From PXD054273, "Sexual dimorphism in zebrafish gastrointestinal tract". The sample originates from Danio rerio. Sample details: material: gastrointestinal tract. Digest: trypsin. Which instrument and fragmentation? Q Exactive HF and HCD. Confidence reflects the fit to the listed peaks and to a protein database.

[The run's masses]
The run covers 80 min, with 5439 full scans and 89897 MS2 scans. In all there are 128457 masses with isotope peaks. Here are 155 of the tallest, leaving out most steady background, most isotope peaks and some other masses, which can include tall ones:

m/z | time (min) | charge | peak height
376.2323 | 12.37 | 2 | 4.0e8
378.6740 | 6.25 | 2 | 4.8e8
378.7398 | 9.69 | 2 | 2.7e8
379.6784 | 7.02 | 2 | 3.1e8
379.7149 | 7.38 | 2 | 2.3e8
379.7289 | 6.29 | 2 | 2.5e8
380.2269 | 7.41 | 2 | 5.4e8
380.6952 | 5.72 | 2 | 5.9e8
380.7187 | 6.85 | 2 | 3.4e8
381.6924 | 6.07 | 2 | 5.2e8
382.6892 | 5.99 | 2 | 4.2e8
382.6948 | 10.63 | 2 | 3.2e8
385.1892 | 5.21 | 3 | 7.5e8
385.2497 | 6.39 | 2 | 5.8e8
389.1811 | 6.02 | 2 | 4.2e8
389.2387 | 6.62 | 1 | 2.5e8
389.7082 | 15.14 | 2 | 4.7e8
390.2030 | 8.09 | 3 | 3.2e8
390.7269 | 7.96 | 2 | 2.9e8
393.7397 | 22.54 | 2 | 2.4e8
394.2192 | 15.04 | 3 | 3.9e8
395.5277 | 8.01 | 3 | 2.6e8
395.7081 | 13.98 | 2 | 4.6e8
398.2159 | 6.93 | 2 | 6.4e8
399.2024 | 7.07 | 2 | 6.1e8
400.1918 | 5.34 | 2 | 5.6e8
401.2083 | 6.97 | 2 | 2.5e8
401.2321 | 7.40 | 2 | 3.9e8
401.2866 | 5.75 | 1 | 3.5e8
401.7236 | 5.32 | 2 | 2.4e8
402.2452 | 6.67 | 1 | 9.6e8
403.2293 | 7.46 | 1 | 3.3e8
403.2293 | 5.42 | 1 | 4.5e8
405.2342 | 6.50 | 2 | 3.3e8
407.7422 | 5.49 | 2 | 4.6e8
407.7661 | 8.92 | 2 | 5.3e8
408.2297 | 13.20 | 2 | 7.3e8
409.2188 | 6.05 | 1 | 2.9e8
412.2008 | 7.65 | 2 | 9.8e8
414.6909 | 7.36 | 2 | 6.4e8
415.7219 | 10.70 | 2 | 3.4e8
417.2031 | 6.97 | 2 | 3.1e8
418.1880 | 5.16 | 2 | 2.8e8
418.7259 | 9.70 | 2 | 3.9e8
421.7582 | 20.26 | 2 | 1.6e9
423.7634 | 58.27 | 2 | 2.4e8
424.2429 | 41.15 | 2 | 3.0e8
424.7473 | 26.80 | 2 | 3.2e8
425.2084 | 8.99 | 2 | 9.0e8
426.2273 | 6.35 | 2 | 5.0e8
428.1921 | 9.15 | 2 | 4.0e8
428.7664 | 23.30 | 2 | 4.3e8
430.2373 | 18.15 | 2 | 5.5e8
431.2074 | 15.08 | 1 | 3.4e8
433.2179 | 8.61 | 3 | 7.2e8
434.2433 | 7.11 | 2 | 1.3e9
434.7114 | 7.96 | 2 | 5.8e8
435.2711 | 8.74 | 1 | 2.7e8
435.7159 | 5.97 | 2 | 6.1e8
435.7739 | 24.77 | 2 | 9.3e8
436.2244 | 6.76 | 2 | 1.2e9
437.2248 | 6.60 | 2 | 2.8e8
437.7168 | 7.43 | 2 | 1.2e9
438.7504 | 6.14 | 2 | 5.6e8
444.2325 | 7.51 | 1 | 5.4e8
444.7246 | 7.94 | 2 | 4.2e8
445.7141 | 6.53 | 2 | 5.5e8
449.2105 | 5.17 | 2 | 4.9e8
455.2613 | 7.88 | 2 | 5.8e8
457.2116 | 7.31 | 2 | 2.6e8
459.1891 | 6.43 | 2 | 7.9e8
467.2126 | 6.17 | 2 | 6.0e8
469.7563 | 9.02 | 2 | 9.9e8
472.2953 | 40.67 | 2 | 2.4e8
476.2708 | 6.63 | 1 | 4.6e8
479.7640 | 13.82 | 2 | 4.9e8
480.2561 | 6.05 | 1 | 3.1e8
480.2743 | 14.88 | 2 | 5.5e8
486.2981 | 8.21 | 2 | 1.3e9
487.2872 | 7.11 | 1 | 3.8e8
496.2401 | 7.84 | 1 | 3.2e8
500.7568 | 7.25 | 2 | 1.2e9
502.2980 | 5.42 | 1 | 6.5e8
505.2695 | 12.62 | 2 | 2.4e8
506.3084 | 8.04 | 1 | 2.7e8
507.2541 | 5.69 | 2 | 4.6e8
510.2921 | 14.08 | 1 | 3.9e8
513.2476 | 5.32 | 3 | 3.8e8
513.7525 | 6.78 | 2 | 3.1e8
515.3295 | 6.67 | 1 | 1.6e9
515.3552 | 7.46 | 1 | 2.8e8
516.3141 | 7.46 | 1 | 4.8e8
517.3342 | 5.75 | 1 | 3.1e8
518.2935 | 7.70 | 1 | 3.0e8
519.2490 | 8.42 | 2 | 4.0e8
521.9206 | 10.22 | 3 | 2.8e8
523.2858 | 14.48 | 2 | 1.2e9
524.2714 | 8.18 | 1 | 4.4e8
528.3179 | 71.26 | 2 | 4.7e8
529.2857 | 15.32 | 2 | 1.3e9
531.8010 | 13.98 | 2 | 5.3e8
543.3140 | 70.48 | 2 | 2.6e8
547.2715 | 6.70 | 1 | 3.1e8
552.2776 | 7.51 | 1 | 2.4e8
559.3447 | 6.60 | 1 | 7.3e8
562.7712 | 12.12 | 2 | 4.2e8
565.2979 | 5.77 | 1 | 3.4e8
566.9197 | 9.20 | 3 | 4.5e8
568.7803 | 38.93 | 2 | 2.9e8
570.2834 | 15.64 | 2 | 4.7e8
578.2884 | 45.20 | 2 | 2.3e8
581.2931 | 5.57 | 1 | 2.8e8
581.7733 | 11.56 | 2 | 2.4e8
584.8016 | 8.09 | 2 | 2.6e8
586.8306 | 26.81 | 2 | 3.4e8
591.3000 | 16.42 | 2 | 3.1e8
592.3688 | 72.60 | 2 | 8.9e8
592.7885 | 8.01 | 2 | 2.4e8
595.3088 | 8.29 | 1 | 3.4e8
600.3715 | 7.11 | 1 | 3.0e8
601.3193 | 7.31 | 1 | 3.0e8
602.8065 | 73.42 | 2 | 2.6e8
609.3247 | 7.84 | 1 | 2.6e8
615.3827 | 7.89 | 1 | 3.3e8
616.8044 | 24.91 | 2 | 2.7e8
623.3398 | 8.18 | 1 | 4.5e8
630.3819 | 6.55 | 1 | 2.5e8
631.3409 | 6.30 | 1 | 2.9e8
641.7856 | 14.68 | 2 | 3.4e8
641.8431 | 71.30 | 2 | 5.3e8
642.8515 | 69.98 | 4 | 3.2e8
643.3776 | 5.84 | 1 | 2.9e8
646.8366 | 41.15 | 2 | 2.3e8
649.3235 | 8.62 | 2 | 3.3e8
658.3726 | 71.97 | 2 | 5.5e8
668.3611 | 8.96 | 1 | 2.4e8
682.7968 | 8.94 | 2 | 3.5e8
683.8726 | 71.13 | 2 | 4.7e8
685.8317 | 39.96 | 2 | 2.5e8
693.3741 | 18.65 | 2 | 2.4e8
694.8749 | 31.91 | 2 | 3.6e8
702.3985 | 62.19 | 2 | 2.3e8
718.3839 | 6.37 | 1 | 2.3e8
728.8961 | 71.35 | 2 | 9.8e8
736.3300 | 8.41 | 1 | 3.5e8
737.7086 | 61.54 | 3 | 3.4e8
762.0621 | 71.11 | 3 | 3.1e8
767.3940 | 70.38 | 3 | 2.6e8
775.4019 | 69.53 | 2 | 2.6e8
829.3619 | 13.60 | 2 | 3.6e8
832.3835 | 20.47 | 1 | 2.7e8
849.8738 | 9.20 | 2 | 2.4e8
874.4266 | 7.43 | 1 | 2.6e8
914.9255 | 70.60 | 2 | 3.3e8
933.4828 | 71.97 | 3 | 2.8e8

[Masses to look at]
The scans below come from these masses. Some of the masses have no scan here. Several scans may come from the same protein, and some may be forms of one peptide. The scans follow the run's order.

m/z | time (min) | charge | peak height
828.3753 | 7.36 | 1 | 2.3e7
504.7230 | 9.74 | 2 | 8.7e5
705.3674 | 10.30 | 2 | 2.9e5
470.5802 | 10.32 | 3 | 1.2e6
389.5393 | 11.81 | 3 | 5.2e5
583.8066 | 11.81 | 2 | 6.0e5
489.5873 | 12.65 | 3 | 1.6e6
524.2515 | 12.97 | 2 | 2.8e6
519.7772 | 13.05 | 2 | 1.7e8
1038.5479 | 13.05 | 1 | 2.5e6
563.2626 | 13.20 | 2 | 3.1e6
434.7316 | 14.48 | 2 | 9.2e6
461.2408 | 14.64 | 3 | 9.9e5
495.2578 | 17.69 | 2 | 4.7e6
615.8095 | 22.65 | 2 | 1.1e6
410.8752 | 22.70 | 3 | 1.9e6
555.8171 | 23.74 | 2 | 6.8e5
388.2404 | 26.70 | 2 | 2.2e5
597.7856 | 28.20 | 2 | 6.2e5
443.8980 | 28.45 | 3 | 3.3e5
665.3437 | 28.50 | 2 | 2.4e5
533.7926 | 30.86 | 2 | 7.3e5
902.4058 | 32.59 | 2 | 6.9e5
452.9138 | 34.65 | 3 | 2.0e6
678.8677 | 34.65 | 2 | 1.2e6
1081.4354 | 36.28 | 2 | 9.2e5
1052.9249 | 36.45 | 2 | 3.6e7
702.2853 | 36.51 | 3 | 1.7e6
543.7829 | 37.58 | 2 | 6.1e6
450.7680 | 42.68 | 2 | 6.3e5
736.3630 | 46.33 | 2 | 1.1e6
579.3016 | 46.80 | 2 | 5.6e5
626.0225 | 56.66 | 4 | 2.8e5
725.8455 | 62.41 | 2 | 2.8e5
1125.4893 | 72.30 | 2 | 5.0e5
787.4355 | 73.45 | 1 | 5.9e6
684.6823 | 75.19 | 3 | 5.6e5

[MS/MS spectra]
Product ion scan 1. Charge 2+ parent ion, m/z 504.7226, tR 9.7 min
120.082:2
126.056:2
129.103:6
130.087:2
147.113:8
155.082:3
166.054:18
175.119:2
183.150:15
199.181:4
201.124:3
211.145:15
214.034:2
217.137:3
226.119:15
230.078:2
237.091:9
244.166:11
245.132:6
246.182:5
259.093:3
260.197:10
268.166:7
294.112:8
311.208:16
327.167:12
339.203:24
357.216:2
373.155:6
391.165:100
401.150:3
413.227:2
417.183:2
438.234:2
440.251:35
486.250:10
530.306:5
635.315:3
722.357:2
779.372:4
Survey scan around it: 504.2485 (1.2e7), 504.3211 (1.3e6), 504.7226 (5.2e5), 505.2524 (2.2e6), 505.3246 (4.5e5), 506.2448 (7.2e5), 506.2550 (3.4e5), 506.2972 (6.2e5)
Peak labels: y5 635.315; y6 722.357; y7 779.372; b2 230.078
Likeliest peptide: NDGSAERPY
Match confidence: 65%

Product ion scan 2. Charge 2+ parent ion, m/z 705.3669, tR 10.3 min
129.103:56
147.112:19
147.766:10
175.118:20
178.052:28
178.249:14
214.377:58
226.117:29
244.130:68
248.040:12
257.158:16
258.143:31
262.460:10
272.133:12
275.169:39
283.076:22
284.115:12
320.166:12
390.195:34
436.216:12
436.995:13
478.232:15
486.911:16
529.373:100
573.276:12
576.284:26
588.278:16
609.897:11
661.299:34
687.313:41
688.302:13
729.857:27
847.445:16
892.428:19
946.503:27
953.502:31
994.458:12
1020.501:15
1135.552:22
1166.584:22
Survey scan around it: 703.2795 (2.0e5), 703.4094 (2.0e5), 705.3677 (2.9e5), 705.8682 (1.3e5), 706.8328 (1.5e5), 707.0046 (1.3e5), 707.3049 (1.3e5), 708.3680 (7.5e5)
Peak labels: y1 147.112; y2 275.169; y3 390.195; y7 847.445; y8 946.503; y10 1166.584; b2 244.130; b8 892.428; b10 1135.552; y1-18 129.103; y2-18 257.158; y2-17 258.143; b2-18 226.117
Likeliest peptide: DKGYVTDIKDQK
Match confidence: 99%

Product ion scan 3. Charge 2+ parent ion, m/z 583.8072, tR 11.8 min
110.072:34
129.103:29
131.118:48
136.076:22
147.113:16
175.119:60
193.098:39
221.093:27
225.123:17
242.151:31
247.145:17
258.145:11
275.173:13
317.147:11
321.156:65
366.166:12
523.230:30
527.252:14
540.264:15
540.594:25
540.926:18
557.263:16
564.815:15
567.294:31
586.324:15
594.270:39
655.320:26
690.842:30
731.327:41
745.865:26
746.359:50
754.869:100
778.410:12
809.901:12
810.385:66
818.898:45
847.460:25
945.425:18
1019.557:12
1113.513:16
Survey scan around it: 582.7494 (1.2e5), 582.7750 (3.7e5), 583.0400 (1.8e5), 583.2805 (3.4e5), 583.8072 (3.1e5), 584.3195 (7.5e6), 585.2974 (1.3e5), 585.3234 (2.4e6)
Against scan 2, the neutral mass is about 243.12 Da lighter. The peaks in common include scan 2's y1, y2 and y7.
Peak labels: y1 147.113; y2 275.173; y7 847.460; b2 221.093; y1-18 129.103; y2-17 258.145; a2 193.098; immonium Y 136.076
Likeliest peptide: GYVTDIKDQK
Match confidence: 90%

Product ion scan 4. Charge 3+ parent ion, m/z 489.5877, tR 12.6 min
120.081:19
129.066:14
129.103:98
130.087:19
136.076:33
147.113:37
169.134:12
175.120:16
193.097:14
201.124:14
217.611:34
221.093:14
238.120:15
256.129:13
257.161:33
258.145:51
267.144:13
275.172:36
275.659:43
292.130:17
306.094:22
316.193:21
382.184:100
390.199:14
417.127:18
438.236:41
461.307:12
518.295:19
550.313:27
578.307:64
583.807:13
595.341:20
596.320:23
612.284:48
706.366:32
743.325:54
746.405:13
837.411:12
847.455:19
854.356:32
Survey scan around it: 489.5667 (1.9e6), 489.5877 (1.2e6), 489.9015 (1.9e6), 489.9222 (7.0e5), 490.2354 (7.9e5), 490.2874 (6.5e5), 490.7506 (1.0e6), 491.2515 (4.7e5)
Peak labels: y1 147.113; y2 275.172; y3 390.199; y4 518.295; y5^2+ 316.193; y6 746.405; y7 847.455; y10^2+ 583.807; y1-18 129.103; y1-17 130.087; y2-18 257.161; y2-17 258.145; immonium Y 136.076
Likeliest peptide: DK[Carbamidomethyl]GYVTDIKDQK
Match confidence: 30%
Could also be: D[Carbamidomethyl]KGYVTDIKDQK (30%); [Carbamidomethyl]-DKGYVTDIKDQK (10%)
The site of the modification is ambiguous.

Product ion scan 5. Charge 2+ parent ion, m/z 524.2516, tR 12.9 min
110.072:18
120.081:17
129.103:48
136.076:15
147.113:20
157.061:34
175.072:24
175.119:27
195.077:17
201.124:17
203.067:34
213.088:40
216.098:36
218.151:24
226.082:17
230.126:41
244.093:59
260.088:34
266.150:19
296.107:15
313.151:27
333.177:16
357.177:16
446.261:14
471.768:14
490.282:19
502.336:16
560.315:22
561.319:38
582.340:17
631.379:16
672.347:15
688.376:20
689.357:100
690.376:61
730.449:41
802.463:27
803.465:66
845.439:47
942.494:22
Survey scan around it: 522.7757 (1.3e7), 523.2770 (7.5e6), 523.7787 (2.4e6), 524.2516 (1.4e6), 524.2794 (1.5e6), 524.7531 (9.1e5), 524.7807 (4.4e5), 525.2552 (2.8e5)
Peak labels: y1 147.113; y2 218.151; y3 333.177; y4 446.261; y8 845.439; b2 203.067; b3 260.088; y1-18 129.103; y2-17 201.124; a2 175.072; int NEL 357.177
Likeliest peptide: SDGVNELDAK
Match confidence: 99%

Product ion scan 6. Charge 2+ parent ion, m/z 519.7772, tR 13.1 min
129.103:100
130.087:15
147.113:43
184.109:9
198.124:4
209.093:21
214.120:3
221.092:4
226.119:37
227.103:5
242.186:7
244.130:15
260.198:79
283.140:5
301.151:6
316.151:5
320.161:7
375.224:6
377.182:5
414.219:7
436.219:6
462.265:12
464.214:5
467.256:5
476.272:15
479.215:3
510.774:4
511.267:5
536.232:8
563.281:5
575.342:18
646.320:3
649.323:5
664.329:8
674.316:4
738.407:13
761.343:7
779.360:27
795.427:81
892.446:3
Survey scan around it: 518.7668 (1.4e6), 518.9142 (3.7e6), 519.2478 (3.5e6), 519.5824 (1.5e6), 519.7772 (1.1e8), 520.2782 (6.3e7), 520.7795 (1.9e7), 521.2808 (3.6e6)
Compared with scan 2, this peptide measures about 371.18 Da lighter. Recurring here: scan 2's b2, b8 and y1. Shifted by that mass: scan 2's y7 to 476.272 (y4 here).
Peak labels: y1 147.113; y2 260.198; y3 375.224; y4 476.272; y5 575.342; y6 738.407; y7 795.427; y8^2+ 462.265; b2 244.130; b3 301.151; b4 464.214; b5 563.281; b6 664.329; b7 779.360; b8 892.446; y1-18 129.103; y1-17 130.087; y2-18 242.186; b2-18 226.119; b2-17 227.103; b3-18 283.140; b6-18 646.320; b7-18 761.343; a4 436.219; prec-18^2+ 510.774; prec-17^2+ 511.267; int GY 221.092; int VTD 316.151; int GYV 320.161; int YVTD 479.215
Likeliest peptide: DKGYVTDIK
Match confidence: 99%

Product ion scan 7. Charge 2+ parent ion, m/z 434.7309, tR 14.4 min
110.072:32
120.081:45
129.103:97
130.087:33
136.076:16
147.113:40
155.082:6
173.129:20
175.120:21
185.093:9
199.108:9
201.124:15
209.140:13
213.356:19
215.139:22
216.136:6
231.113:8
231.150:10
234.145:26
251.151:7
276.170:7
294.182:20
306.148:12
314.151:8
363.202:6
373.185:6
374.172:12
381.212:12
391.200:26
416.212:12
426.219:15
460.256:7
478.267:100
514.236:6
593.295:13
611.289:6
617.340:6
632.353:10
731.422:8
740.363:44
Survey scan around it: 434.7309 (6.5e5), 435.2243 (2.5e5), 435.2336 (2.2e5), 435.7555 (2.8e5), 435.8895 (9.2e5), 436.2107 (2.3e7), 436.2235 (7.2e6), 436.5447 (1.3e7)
Peak labels: y1 147.113; y2 294.182; y3 381.212; y4 478.267; y5 593.295; y6 740.363; b2 276.170; b3 391.200; y1-18 129.103; y1-17 130.087; y4-18 460.256; b3-18 373.185; b3-17 374.172; a3 363.202; prec-17^2+ 426.219; int PS 185.093; immonium F 120.081
Likeliest peptide: KFDPSFK
Match confidence: 99%

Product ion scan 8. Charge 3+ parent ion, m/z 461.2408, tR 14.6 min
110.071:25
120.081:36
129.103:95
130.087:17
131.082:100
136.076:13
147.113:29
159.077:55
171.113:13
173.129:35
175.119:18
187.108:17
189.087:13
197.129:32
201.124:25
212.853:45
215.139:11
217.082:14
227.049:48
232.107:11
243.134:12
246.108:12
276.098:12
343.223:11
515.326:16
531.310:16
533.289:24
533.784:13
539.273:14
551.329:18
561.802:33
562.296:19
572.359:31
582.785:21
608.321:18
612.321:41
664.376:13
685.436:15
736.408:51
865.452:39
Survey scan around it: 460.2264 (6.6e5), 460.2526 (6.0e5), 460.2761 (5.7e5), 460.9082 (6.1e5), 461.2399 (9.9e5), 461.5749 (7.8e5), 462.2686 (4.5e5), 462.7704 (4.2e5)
Peak labels: y1 147.113; y4 551.329; y6 736.408; y7 865.452; y9^2+ 533.289; y10^2+ 561.802; y11^2+ 612.321; b2 159.077; y1-18 129.103; y1-17 130.087; a2 131.082; int SL-28 173.129; int SL 201.124; int LE-28 215.139; int LE 243.134; int TGS 246.108; immonium F 120.081
Likeliest peptide: SATGSLEGQTFRK
Match confidence: 99%

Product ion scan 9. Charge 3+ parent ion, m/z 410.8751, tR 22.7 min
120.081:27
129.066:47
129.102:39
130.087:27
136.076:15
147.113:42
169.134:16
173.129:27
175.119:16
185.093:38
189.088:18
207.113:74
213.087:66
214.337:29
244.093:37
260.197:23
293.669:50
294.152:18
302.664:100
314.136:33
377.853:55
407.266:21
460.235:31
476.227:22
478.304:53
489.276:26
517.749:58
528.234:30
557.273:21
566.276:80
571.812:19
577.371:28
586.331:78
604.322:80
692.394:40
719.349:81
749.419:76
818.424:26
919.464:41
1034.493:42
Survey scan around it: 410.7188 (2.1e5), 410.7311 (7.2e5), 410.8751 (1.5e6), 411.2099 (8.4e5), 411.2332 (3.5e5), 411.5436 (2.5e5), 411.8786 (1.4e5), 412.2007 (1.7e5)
Peak labels: y1 147.113; y4 604.322; y4^2+ 302.664; y5 719.349; y6 818.424; y7 919.464; y7^2+ 460.235; y8 1034.493; y8^2+ 517.749; y9^2+ 566.276; y9^3+ 377.853; y1-18 129.102; y1-17 130.087; y4-17^2+ 294.152; y9-18^2+ 557.273; a2 169.134; int PD-28 185.093; int PD 213.087; int PDT 314.136; int PDTVD 528.234
Likeliest peptide: VPDTVDWRDK
Match confidence: 99%

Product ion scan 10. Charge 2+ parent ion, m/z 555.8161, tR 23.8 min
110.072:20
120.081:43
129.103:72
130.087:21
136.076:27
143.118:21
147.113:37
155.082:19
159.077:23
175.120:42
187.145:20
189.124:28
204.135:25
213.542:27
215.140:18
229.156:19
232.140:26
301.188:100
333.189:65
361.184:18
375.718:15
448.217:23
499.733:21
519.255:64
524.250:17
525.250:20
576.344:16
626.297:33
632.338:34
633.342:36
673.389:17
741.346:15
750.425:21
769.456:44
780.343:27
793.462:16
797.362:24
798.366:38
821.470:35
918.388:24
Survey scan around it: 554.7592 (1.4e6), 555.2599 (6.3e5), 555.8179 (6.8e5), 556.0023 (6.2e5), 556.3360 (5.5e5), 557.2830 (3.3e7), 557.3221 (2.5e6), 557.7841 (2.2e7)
Peak labels: y2 189.124; b8 750.425; b8^2+ 375.718; b9 821.470; a9 793.462
Likeliest peptide: TRPPVAAGATGL
Match confidence: 40%

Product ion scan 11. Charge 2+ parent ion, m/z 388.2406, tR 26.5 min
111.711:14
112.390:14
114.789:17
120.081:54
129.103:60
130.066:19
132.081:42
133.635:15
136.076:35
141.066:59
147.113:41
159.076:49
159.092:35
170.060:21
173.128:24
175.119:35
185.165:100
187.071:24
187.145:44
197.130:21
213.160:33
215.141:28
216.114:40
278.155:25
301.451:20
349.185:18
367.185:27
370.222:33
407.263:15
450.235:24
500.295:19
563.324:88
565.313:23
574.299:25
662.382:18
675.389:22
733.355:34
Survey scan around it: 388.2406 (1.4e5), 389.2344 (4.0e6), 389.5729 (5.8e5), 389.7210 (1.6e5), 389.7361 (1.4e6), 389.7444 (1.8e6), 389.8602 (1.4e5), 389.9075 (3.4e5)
Peak labels: y1 147.113; y2 278.155; y3 349.185; y4 450.235; y5 563.324; y6 662.382; b2 213.160; y1-18 129.103; a2 185.165
Likeliest peptide: LVLTAMK
Match confidence: 99%

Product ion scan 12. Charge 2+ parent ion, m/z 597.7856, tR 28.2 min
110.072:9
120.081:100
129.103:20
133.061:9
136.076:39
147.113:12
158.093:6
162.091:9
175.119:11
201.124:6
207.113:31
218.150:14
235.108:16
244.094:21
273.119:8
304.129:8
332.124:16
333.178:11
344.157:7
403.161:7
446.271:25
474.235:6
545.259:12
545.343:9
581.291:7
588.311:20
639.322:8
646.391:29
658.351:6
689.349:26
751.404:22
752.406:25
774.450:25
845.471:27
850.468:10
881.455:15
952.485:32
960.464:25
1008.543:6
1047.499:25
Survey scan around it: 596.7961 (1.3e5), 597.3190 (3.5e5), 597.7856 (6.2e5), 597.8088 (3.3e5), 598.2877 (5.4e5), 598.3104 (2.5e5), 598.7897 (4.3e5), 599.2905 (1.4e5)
Compared with scan 5, the neutral mass is about 147.07 Da heavier. Recurring here: scan 5's y1, y2 and y3.
Peak labels: y1 147.113; y2 218.150; y3 333.178; y6 689.349; y9 960.464; y10 1047.499; b2 235.108; y1-18 129.103; y2-17 201.124; b3-18 332.124; a2 207.113; immonium F 120.081
Likeliest peptide: FSDGVNELDAK
Match confidence: 99%
Likely interfering peptide: QGYAQTVSLAR (2+, m/z 597.32): y1 175.119; y4 446.271; y5 545.343; y6 646.391; y7 774.450

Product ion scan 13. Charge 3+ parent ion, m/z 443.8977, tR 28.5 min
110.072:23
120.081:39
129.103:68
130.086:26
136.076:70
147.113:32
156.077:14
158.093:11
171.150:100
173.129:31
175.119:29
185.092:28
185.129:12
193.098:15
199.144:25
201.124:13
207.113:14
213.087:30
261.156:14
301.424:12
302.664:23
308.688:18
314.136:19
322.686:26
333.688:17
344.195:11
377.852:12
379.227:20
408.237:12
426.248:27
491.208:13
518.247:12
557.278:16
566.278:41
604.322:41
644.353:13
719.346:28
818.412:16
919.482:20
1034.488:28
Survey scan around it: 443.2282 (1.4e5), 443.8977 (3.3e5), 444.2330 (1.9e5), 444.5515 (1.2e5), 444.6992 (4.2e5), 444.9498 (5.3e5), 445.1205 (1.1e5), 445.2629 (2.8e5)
Relative to scan 9, the neutral mass is about 99.07 Da heavier. The peaks in common include scan 9's y1, y4, y4^2+, y5, y6, y8, y9^2+ and y9^3+.
Peak labels: y1 147.113; y4 604.322; y4^2+ 302.664; y5 719.346; y6 818.412; y8 1034.488; y9^2+ 566.278; y9^3+ 377.852; b2 199.144; y1-18 129.103; y1-17 130.086; y9-18^2+ 557.278; a2 171.150; int PDT 314.136
Likeliest peptide: VVPDTVDWRDK
Match confidence: 99%

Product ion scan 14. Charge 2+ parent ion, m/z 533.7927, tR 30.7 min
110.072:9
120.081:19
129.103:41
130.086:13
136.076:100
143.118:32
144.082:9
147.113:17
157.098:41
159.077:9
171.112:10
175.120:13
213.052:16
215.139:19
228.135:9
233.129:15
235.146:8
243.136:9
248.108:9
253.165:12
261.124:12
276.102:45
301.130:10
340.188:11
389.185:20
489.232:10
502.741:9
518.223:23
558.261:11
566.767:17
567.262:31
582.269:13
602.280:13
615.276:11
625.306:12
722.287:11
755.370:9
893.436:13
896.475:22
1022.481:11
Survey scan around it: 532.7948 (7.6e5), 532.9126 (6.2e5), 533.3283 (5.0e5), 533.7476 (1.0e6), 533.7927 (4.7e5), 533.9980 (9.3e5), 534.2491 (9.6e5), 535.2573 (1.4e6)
Peak labels: y1 147.113; y8 896.475; b2 171.112; y1-18 129.103; y1-17 130.086; a2 143.118; immonium Y 136.076
Likeliest peptide: AVSEYVASIK
Match confidence: 60%

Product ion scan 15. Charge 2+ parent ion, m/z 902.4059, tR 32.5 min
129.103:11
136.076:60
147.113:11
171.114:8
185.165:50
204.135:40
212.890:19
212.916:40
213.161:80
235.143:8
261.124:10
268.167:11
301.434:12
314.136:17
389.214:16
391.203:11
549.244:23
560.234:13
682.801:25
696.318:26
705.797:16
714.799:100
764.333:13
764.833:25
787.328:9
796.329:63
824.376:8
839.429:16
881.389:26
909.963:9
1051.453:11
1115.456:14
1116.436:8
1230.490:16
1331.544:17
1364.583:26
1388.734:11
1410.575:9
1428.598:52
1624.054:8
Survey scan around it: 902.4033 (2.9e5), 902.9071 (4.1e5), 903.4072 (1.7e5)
Peak labels: y1 147.113; y2 204.135; y4 389.214; y5 549.244; y6 696.318; y7 824.376; y8 881.389; y10 1115.456; y11 1230.490; y12 1331.544; y13 1428.598; y13^2+ 714.799; y14^2+ 796.329; b2 213.161; y1-18 129.103; y13-18 1410.575; y13-64^2+ 682.801; y13-18^2+ 705.797; y14-64^2+ 764.333; y14-18^2+ 787.328; a2 185.165; int YP 261.124; int PTD 314.136; immonium Y 136.076
Likeliest peptide: VIYPTDSM[Oxidation]GQFC[Carbamidomethyl]GQGK
Match confidence: 99%

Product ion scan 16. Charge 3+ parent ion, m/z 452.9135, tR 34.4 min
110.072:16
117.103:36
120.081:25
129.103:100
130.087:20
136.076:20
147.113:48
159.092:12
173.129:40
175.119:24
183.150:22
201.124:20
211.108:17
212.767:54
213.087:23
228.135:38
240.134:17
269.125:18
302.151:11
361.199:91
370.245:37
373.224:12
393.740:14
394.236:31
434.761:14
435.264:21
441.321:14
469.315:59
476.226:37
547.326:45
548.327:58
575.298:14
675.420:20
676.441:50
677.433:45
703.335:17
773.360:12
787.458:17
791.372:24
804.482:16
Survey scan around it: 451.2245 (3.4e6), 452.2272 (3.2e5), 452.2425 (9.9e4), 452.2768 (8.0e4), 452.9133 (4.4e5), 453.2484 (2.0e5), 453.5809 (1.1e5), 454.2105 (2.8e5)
Peak labels: y1 175.119; y2 361.199; y3 476.226; y4 575.298; y6 791.372; b4 370.245; b5 469.315; y6-18 773.360; a5 441.321; immonium W 159.092
Likeliest peptide: KAAVVPDTVDWR
Match confidence: 99%

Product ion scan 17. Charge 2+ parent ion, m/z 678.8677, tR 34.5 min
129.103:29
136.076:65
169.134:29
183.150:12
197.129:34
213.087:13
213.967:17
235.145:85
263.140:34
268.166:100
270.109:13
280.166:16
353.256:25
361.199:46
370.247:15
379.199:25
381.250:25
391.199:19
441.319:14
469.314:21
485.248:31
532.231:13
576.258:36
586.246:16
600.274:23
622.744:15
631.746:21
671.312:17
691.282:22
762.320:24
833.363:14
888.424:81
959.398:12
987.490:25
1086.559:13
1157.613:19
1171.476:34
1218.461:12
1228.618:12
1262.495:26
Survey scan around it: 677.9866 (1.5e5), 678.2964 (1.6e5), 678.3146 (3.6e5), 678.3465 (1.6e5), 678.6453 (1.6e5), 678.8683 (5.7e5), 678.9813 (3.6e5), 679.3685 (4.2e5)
The same neutral mass as scan 16, in a different charge state and at about the same time. Recurring here: scan 16's b4, b5 and y2.
Peak labels: y2 361.199; y7 888.424; y8 987.490; y9 1086.559; b4 370.247; b5 469.314; y8-18^2+ 485.248; a5 441.319
Likeliest peptide: KAAVVPDTVDWR
Match confidence: 99%

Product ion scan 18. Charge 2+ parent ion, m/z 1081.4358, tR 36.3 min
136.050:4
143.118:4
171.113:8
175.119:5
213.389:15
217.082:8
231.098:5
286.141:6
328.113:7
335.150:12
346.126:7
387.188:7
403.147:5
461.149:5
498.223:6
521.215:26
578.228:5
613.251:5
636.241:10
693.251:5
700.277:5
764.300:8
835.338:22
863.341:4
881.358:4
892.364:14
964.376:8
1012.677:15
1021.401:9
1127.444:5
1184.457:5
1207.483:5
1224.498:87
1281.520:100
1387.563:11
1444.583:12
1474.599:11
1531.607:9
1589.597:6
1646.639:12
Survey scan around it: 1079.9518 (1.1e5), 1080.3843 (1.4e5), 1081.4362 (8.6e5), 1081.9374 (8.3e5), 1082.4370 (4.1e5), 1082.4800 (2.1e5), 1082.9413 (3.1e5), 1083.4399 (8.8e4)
Peak labels: y1 175.119; y2 335.150; y4 521.215; y5 636.241; y6 764.300; y7 835.338; y8 1021.401; y9 1184.457; y10 1281.520; y11 1444.583; y12 1531.607; y13 1646.639; b2 171.113; b3 286.141; b4 387.188; b8 881.358; b5-18 498.223; b6-18 613.251; b7-18 700.277; b8-18 863.341; a2 143.118; int DT 217.082; int TE 231.098; int DTE-18 328.113; int DTE 346.126; int DTED 461.149
Likeliest peptide: GLDTEDSYPYE[Carbamidomethyl]AQDGEC[Carbamidomethyl]R
Match confidence: 70%

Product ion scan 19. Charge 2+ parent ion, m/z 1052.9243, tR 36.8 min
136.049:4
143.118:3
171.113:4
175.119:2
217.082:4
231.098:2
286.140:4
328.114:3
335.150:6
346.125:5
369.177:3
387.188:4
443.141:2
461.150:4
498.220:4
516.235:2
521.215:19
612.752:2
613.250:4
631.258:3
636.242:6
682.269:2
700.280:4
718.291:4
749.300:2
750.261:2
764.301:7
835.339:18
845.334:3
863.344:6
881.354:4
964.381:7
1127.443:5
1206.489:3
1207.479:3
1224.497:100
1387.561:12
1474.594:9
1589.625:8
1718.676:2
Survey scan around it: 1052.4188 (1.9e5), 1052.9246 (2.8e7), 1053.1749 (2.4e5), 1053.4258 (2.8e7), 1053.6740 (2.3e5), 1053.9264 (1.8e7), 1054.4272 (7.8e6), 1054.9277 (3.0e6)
Peak labels: y1 175.119; y2 335.150; y4 521.215; y5 636.242; y6 764.301; y7 835.339; y8 964.381; y9 1127.443; y10 1224.497; y10^2+ 612.752; y11 1387.561; y12 1474.594; y13 1589.625; y14 1718.676; b2 171.113; b3 286.140; b4 387.188; b5 516.235; b6 631.258; b7 718.291; b8 881.354; y10-18 1206.489; y10-17 1207.479; b4-18 369.177; b5-18 498.220; b6-18 613.250; b7-18 700.280; b8-18 863.344; a2 143.118; int DT 217.082; int TE 231.098; int DTE-18 328.114; int DTE 346.125; int DTED 461.150
Likeliest peptide: GLDTEDSYPYEAQDGEC[Carbamidomethyl]R
Match confidence: 99%

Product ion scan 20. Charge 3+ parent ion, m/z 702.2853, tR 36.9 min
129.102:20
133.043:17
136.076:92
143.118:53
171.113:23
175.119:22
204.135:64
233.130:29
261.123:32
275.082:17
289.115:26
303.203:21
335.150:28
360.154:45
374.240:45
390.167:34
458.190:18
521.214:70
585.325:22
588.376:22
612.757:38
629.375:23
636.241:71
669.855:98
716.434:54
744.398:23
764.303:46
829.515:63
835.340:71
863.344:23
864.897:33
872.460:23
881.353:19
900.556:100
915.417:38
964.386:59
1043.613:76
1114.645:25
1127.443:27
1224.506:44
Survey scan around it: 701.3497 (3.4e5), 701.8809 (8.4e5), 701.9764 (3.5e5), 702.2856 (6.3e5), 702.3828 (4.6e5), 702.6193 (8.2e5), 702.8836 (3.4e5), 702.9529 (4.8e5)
Same neutral mass as scan 19, at another charge and at about the same time. Recurring here: that scan's y4, y5, y6, y7, y8, y9, y10 and y10^2+.
Peak labels: y1 175.119; y2 335.150; y4 521.214; y5 636.241; y6 764.303; y7 835.340; y8 964.386; y9 1127.443; y10 1224.506; y10^2+ 612.757; b2 171.113; b8 881.353; b8-18 863.344; a2 143.118; int YP-28 233.130; int YP 261.123; int PYE 390.167; immonium C(cam) 133.043; immonium Y 136.076
Likeliest peptide: GLDTEDSYPYEAQDGEC[Carbamidomethyl]R
Match confidence: 99%

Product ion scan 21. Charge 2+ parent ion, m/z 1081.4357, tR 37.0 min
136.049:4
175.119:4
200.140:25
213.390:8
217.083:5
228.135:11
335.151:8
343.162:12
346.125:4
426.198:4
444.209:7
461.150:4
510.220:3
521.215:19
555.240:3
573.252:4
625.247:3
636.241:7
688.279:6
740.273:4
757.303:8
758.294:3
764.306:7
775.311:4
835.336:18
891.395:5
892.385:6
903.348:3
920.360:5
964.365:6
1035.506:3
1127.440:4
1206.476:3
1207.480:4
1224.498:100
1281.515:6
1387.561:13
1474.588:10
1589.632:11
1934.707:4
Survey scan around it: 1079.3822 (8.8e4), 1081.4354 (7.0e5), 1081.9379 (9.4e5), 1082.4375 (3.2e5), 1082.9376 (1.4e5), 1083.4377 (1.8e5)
Compared with scan 20, the neutral mass is about 57.02 Da heavier. Shared peaks include scan 20's y1, y2, y4, y5, y6, y7, y9 and y10. Shifted by that mass: that scan's b2 to 228.135.
Peak labels: y1 175.119; y2 335.151; y4 521.215; y5 636.241; y6 764.306; y7 835.336; y9 1127.440; y10 1224.498; y11 1387.561; y12 1474.588; y13 1589.632; b2 228.135; b3 343.162; b4 444.209; b5 573.252; b6 688.279; b7 775.311; y10-18 1206.476; y10-17 1207.480; b4-18 426.198; b5-18 555.240; b7-18 757.303; b8-18 920.360; a2 200.140; int DT 217.083; int DTE 346.125; int DTED 461.150
Likeliest peptide: [Carbamidomethyl]-GLDTEDSYPYEAQDGEC[Carbamidomethyl]R
Match confidence: 70%

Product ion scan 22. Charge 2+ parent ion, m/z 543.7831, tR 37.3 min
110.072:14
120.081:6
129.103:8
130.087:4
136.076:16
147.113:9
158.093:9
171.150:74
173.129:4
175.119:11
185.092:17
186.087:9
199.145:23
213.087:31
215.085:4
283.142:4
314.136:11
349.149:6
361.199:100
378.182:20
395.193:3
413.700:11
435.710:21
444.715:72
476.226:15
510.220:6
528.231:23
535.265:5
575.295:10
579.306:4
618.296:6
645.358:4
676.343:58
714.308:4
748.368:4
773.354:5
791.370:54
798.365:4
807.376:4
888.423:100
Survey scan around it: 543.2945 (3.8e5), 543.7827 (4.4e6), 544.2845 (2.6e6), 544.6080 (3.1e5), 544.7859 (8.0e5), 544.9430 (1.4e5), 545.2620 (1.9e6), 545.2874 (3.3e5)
Compared with scan 13, this peptide measures about 243.12 Da lighter. Shared peaks include scan 13's b2. Moved by the same mass, divided by the ion's charge: scan 13's y4 to 361.199 (y2 here), y5 to 476.226 (y3 here), y6 to 575.295 (y4 here), y8 to 791.370 (y6 here), y9^2+ to 444.715 (y7^2+ here).
Peak labels: y1 175.119; y2 361.199; y3 476.226; y4 575.295; y5 676.343; y6 791.370; y7 888.423; y7^2+ 444.715; b2 199.145; y1-17 158.093; y6-18 773.354; y7-18^2+ 435.710; a2 171.150; prec-17^2+ 535.265; int PD-28 185.092; int PD 213.087; int PDT 314.136; int PDTVD 528.231; int PDTVDW 714.308
Likeliest peptide: VVPDTVDWR
Match confidence: 99%

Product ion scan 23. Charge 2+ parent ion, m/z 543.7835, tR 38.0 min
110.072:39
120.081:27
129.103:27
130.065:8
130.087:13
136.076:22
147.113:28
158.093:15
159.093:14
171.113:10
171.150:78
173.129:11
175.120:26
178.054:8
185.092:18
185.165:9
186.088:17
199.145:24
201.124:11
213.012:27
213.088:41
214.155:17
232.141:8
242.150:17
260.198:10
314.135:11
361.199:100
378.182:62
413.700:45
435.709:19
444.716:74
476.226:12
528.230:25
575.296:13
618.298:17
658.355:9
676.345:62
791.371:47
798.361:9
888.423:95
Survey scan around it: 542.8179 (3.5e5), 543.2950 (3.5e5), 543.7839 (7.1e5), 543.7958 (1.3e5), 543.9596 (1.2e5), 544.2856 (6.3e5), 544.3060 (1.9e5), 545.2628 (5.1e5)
Same precursor as scan 22. Shared peaks include that scan's y1, y2, y3, y4, y5, y6, y7 and y7^2+.
Peak labels: y1 175.120; y2 361.199; y3 476.226; y4 575.296; y5 676.345; y6 791.371; y7 888.423; y7^2+ 444.716; b2 199.145; y1-17 158.093; y7-18^2+ 435.709; a2 171.150; int TV-28 173.129; int PD-28 185.092; int TV 201.124; int PD 213.088; int PDT 314.135; int PDTVD 528.230; immonium W 159.093
Likeliest peptide: VVPDTVDWR
Match confidence: 99%

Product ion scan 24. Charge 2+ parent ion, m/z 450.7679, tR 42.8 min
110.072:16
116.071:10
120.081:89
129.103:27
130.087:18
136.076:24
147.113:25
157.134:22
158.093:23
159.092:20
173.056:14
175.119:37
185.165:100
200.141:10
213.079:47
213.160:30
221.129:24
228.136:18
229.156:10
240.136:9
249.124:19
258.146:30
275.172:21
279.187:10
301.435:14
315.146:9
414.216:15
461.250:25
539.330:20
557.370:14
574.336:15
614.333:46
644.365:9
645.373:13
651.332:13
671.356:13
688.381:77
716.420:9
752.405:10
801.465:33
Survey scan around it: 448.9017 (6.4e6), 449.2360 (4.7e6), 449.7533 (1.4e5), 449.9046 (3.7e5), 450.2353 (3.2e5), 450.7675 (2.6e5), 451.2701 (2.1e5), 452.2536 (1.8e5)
Peak labels: y1 147.113; y2 275.172; y3 461.250; y4 574.336; y5 688.381; y6 801.465; b2 213.160; y1-18 129.103; y1-17 130.087; y2-17 258.146; y5-17 671.356; a2 185.165; int LN-28 200.141; int LN 228.136; int WQ 315.146; int NLW 414.216; immonium W 159.092
Likeliest peptide: VLNLWQK
Match confidence: 98%

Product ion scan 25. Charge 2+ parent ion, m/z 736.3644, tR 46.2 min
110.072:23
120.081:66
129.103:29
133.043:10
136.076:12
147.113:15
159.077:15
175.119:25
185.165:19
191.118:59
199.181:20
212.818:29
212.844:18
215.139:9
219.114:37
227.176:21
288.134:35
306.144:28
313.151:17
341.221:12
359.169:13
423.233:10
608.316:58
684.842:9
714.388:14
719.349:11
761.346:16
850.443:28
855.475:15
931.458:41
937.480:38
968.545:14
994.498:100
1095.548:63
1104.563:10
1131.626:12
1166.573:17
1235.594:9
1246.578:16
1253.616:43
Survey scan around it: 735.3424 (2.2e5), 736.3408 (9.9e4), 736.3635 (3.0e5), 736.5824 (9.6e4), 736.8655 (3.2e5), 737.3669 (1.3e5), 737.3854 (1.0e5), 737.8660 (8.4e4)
Peak labels: y1 175.119; y3 423.233; y5 608.316; y7 850.443; y8 937.480; y9 994.498; y10 1095.548; y11 1166.573; y12 1253.616; b2 219.114; b3 306.144; y6-18 719.349; y12-18 1235.594; b3-18 288.134; b4-18 359.169; a2 191.118; int SA 159.077; immonium F 120.081
Likeliest peptide: AFSATGSLEGQTFR
Match confidence: 99%

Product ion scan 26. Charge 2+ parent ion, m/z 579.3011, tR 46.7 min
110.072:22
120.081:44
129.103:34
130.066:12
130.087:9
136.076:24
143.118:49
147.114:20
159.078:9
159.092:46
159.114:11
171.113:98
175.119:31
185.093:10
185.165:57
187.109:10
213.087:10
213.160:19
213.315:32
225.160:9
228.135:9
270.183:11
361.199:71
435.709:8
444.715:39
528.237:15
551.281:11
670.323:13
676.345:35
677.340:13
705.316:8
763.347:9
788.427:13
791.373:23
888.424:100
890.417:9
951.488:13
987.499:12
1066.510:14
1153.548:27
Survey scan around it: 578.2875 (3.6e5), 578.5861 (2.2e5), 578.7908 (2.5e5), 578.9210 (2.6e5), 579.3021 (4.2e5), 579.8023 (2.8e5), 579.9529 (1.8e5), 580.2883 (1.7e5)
Against scan 23, this peptide measures about 71.04 Da heavier. Shared peaks include scan 23's y1, y2, y5, y6, y7 and y7^2+. Shifted by that mass: that scan's b2 to 270.183 (b3 here).
Peak labels: y1 175.119; y2 361.199; y5 676.345; y6 791.373; y7 888.424; y7^2+ 444.715; y8 987.499; b2 171.113; b3 270.183; y7-18^2+ 435.709; a2 143.118; int PD-28 185.093; int PD 213.087; immonium W 159.092
Likeliest peptide: AVVPDTVDWR
Match confidence: 99%

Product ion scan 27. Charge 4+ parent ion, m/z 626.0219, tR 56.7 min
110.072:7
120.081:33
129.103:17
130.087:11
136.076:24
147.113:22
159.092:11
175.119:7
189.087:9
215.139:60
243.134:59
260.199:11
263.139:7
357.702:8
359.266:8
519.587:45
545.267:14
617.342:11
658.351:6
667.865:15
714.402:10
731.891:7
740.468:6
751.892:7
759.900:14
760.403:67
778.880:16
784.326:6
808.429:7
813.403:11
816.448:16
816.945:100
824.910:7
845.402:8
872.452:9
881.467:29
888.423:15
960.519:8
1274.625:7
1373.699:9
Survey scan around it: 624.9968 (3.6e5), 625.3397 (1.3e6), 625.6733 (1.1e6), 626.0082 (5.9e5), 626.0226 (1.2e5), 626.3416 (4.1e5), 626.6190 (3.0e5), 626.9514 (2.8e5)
Peak labels: y1 147.113; y8 888.423; y14^2+ 845.402; y1-18 129.103; y1-17 130.087; y7-18 813.403; immonium H 110.072; immonium F 120.081; immonium Y 136.076
Likeliest peptide: SDC[Carbamidomethyl]PHSQC[Carbamidomethyl]LFAFYGGETPYHK
Match confidence: 60%

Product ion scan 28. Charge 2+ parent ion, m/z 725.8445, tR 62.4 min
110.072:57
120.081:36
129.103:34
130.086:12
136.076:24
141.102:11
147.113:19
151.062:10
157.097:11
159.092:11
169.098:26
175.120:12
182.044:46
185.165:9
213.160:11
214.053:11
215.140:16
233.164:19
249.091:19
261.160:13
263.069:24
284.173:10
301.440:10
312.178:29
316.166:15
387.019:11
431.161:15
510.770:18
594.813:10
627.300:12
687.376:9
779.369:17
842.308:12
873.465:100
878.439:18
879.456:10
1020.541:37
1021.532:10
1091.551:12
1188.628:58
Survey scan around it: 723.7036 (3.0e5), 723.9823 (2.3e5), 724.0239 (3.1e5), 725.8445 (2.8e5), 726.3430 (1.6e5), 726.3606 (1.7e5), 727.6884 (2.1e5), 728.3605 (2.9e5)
Peak labels: y1 175.120; y8 873.465; y9 1020.541; y9^2+ 510.770; y11 1188.628; y11^2+ 594.813; b2 263.069; b4 431.161; int PAF 316.166; immonium F 120.081
Likeliest peptide: DM[Oxidation]PAFPLC[Carbamidomethyl]ASLGR
Match confidence: 90%

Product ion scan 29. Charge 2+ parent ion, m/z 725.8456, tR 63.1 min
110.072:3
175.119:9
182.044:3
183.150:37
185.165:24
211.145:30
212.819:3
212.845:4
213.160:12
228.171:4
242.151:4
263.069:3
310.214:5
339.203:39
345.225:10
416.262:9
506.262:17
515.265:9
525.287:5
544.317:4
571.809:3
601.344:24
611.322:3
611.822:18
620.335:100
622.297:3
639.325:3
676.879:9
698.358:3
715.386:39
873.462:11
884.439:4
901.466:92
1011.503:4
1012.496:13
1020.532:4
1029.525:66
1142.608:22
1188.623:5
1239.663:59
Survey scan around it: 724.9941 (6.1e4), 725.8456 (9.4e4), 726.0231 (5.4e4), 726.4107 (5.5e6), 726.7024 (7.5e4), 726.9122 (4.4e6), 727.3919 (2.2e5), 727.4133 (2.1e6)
Same precursor as scan 28. Recurring here: scan 28's b2, y1, y8, y9 and y11.
Peak labels: y1 175.119; y3 345.225; y8 873.462; y9 1020.532; y11 1188.623; b2 263.069
Likeliest peptide: DM[Oxidation]PAFPLC[Carbamidomethyl]ASLGR
Match confidence: 90%
Likely interfering peptide: VLPLQWNGQAGLR (2+, m/z 726.41): b2 213.160; b3 310.214; y4 416.262; y5 544.317; y6 601.344; y7 715.386; y8 901.466; y9 1029.525; y10 1142.608; y11 1239.663

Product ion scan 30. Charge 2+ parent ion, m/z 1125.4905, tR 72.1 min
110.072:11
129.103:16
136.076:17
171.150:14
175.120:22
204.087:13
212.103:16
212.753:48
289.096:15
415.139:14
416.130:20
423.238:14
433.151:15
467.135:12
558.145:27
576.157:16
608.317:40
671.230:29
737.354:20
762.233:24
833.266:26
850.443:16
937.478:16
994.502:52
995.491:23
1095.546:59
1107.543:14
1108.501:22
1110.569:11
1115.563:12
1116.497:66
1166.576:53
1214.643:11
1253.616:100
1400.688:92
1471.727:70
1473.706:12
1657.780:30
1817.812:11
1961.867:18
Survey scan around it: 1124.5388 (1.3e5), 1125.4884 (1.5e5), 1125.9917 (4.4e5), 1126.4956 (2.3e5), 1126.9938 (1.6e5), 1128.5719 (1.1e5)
Relative to scan 25, this peptide measures about 778.25 Da heavier. The peaks in common include that scan's y3, y5, y7, y8, y9, y10, y11 and y12.
Peak labels: y1 175.120; y3 423.238; y5 608.317; y6 737.354; y7 850.443; y8 937.478; y9 994.502; y10 1095.546; y11 1166.576; y12 1253.616; y13 1400.688; y14 1471.727; y15 1657.780; y16 1817.812; y18 1961.867; b2 289.096; b4 433.151; b4-18 415.139; b4-17 416.130; b5-17 576.157; b6-17 762.233; b7-17 833.266; prec-18^2+ 1116.497
Likeliest peptide: QC[Carbamidomethyl]GSC[Carbamidomethyl]WAFSATGSLEGQTFR
Match confidence: 99%

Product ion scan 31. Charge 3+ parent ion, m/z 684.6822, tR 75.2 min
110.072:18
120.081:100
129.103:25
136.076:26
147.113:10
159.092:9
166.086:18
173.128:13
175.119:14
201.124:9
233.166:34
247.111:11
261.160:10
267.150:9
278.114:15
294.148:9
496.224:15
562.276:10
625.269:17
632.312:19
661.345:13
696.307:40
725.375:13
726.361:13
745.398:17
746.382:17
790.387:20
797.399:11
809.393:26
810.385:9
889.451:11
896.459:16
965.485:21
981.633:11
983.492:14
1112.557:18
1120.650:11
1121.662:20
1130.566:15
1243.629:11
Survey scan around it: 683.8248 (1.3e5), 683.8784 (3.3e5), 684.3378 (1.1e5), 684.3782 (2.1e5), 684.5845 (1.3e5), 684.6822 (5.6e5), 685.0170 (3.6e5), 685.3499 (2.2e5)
Peak labels: y1 147.113; y2 294.148; y4 496.224; y5 625.269; y6 696.307; y7 809.393; b2 261.160; b6 726.361; b7 797.399; b8 896.459; b9 983.492; b10 1130.566; y1-18 129.103; y6-64 632.312; b9-18 965.485; b10-18 1112.557; a2 233.166; immonium H 110.072; immonium F 120.081
Likeliest peptide: FIAEHQAVSFLLAEMAM[Oxidation]K
Match confidence: 95%

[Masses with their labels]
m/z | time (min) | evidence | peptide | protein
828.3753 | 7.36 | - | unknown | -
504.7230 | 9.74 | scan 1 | NDGSAERPY (uncertain) | slc44a2, if the peptide is right
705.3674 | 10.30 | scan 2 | DKGYVTDIKDQK | ctsl.1
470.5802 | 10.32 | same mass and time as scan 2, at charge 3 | DKGYVTDIKDQK | ctsl.1
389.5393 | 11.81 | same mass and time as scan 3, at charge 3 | GYVTDIKDQK | ctsl.1
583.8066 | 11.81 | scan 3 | GYVTDIKDQK | ctsl.1
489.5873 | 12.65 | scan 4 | DK[Carbamidomethyl]GYVTDIKDQK (only a guess) | ctsl.1, if the peptide is right
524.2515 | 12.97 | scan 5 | SDGVNELDAK | a variant or close relative of slc44a2
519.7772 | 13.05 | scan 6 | DKGYVTDIK | ctsl.1
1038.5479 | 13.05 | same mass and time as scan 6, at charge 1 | DKGYVTDIK | ctsl.1
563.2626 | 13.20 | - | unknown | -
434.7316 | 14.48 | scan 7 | KFDPSFK | slc44a2
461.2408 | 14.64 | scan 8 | SATGSLEGQTFRK | ctsl.1
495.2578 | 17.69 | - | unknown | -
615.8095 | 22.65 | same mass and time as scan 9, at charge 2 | VPDTVDWRDK | ctsl.1
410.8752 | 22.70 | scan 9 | VPDTVDWRDK | ctsl.1
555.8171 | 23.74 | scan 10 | TRPPVAAGATGL (only a guess) | acadm, if the peptide is right
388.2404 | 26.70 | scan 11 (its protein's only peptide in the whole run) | LVLTAMK | tmem38b (rests on one peptide)
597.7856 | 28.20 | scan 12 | FSDGVNELDAK | a variant or close relative of slc44a2
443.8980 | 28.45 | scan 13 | VVPDTVDWRDK | ctsl.1
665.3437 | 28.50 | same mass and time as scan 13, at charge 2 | VVPDTVDWRDK | ctsl.1
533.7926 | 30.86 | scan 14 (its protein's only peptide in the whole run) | AVSEYVASIK (uncertain) | fam120c, if the peptide is right (rests on one peptide)
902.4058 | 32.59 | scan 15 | VIYPTDSM[Oxidation]GQFC[Carbamidomethyl]GQGK | slc44a2
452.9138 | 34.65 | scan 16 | KAAVVPDTVDWR | ctsl.1
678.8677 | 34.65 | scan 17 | KAAVVPDTVDWR | ctsl.1
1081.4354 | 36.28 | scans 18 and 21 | GLDTEDSYPYE[Carbamidomethyl]AQDGEC[Carbamidomethyl]R (uncertain) | ctsl.1, if the peptide is right
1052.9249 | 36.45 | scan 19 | GLDTEDSYPYEAQDGEC[Carbamidomethyl]R | ctsl.1
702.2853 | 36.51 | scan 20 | GLDTEDSYPYEAQDGEC[Carbamidomethyl]R | ctsl.1
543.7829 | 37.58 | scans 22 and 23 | VVPDTVDWR | ctsl.1
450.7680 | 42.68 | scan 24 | VLNLWQK | scaf8
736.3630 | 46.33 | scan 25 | AFSATGSLEGQTFR | ctsl.1
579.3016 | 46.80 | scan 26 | AVVPDTVDWR | ctsl.1
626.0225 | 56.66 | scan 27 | SDC[Carbamidomethyl]PHSQC[Carbamidomethyl]LFAFYGGETPYHK (uncertain) | slc44a2, if the peptide is right
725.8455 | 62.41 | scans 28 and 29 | DM[Oxidation]PAFPLC[Carbamidomethyl]ASLGR | slc44a2
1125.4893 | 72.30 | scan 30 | QC[Carbamidomethyl]GSC[Carbamidomethyl]WAFSATGSLEGQTFR | ctsl.1
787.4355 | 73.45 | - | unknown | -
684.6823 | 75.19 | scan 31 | FIAEHQAVSFLLAEMAM[Oxidation]K | acadm

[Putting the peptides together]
- Scans 2, 3, 6, 8, 9, 13, 16, 17, 19, 20, 22, 23, 25, 26 and 30: 12 peptides of Cathepsin L.1 isoform X1 (ctsl.1, A0A8M2B577). These scans cover residues 114-158 and 199-216 of its 334 residues. Scans 4, 18 and 21 may belong here too.
- Scans 5, 7, 12, 15, 28 and 29: 5 peptides of Choline transporter-like protein 2 (slc44a2, Q7SYC9) or of its close relatives. Scans 1 and 27 may belong here too.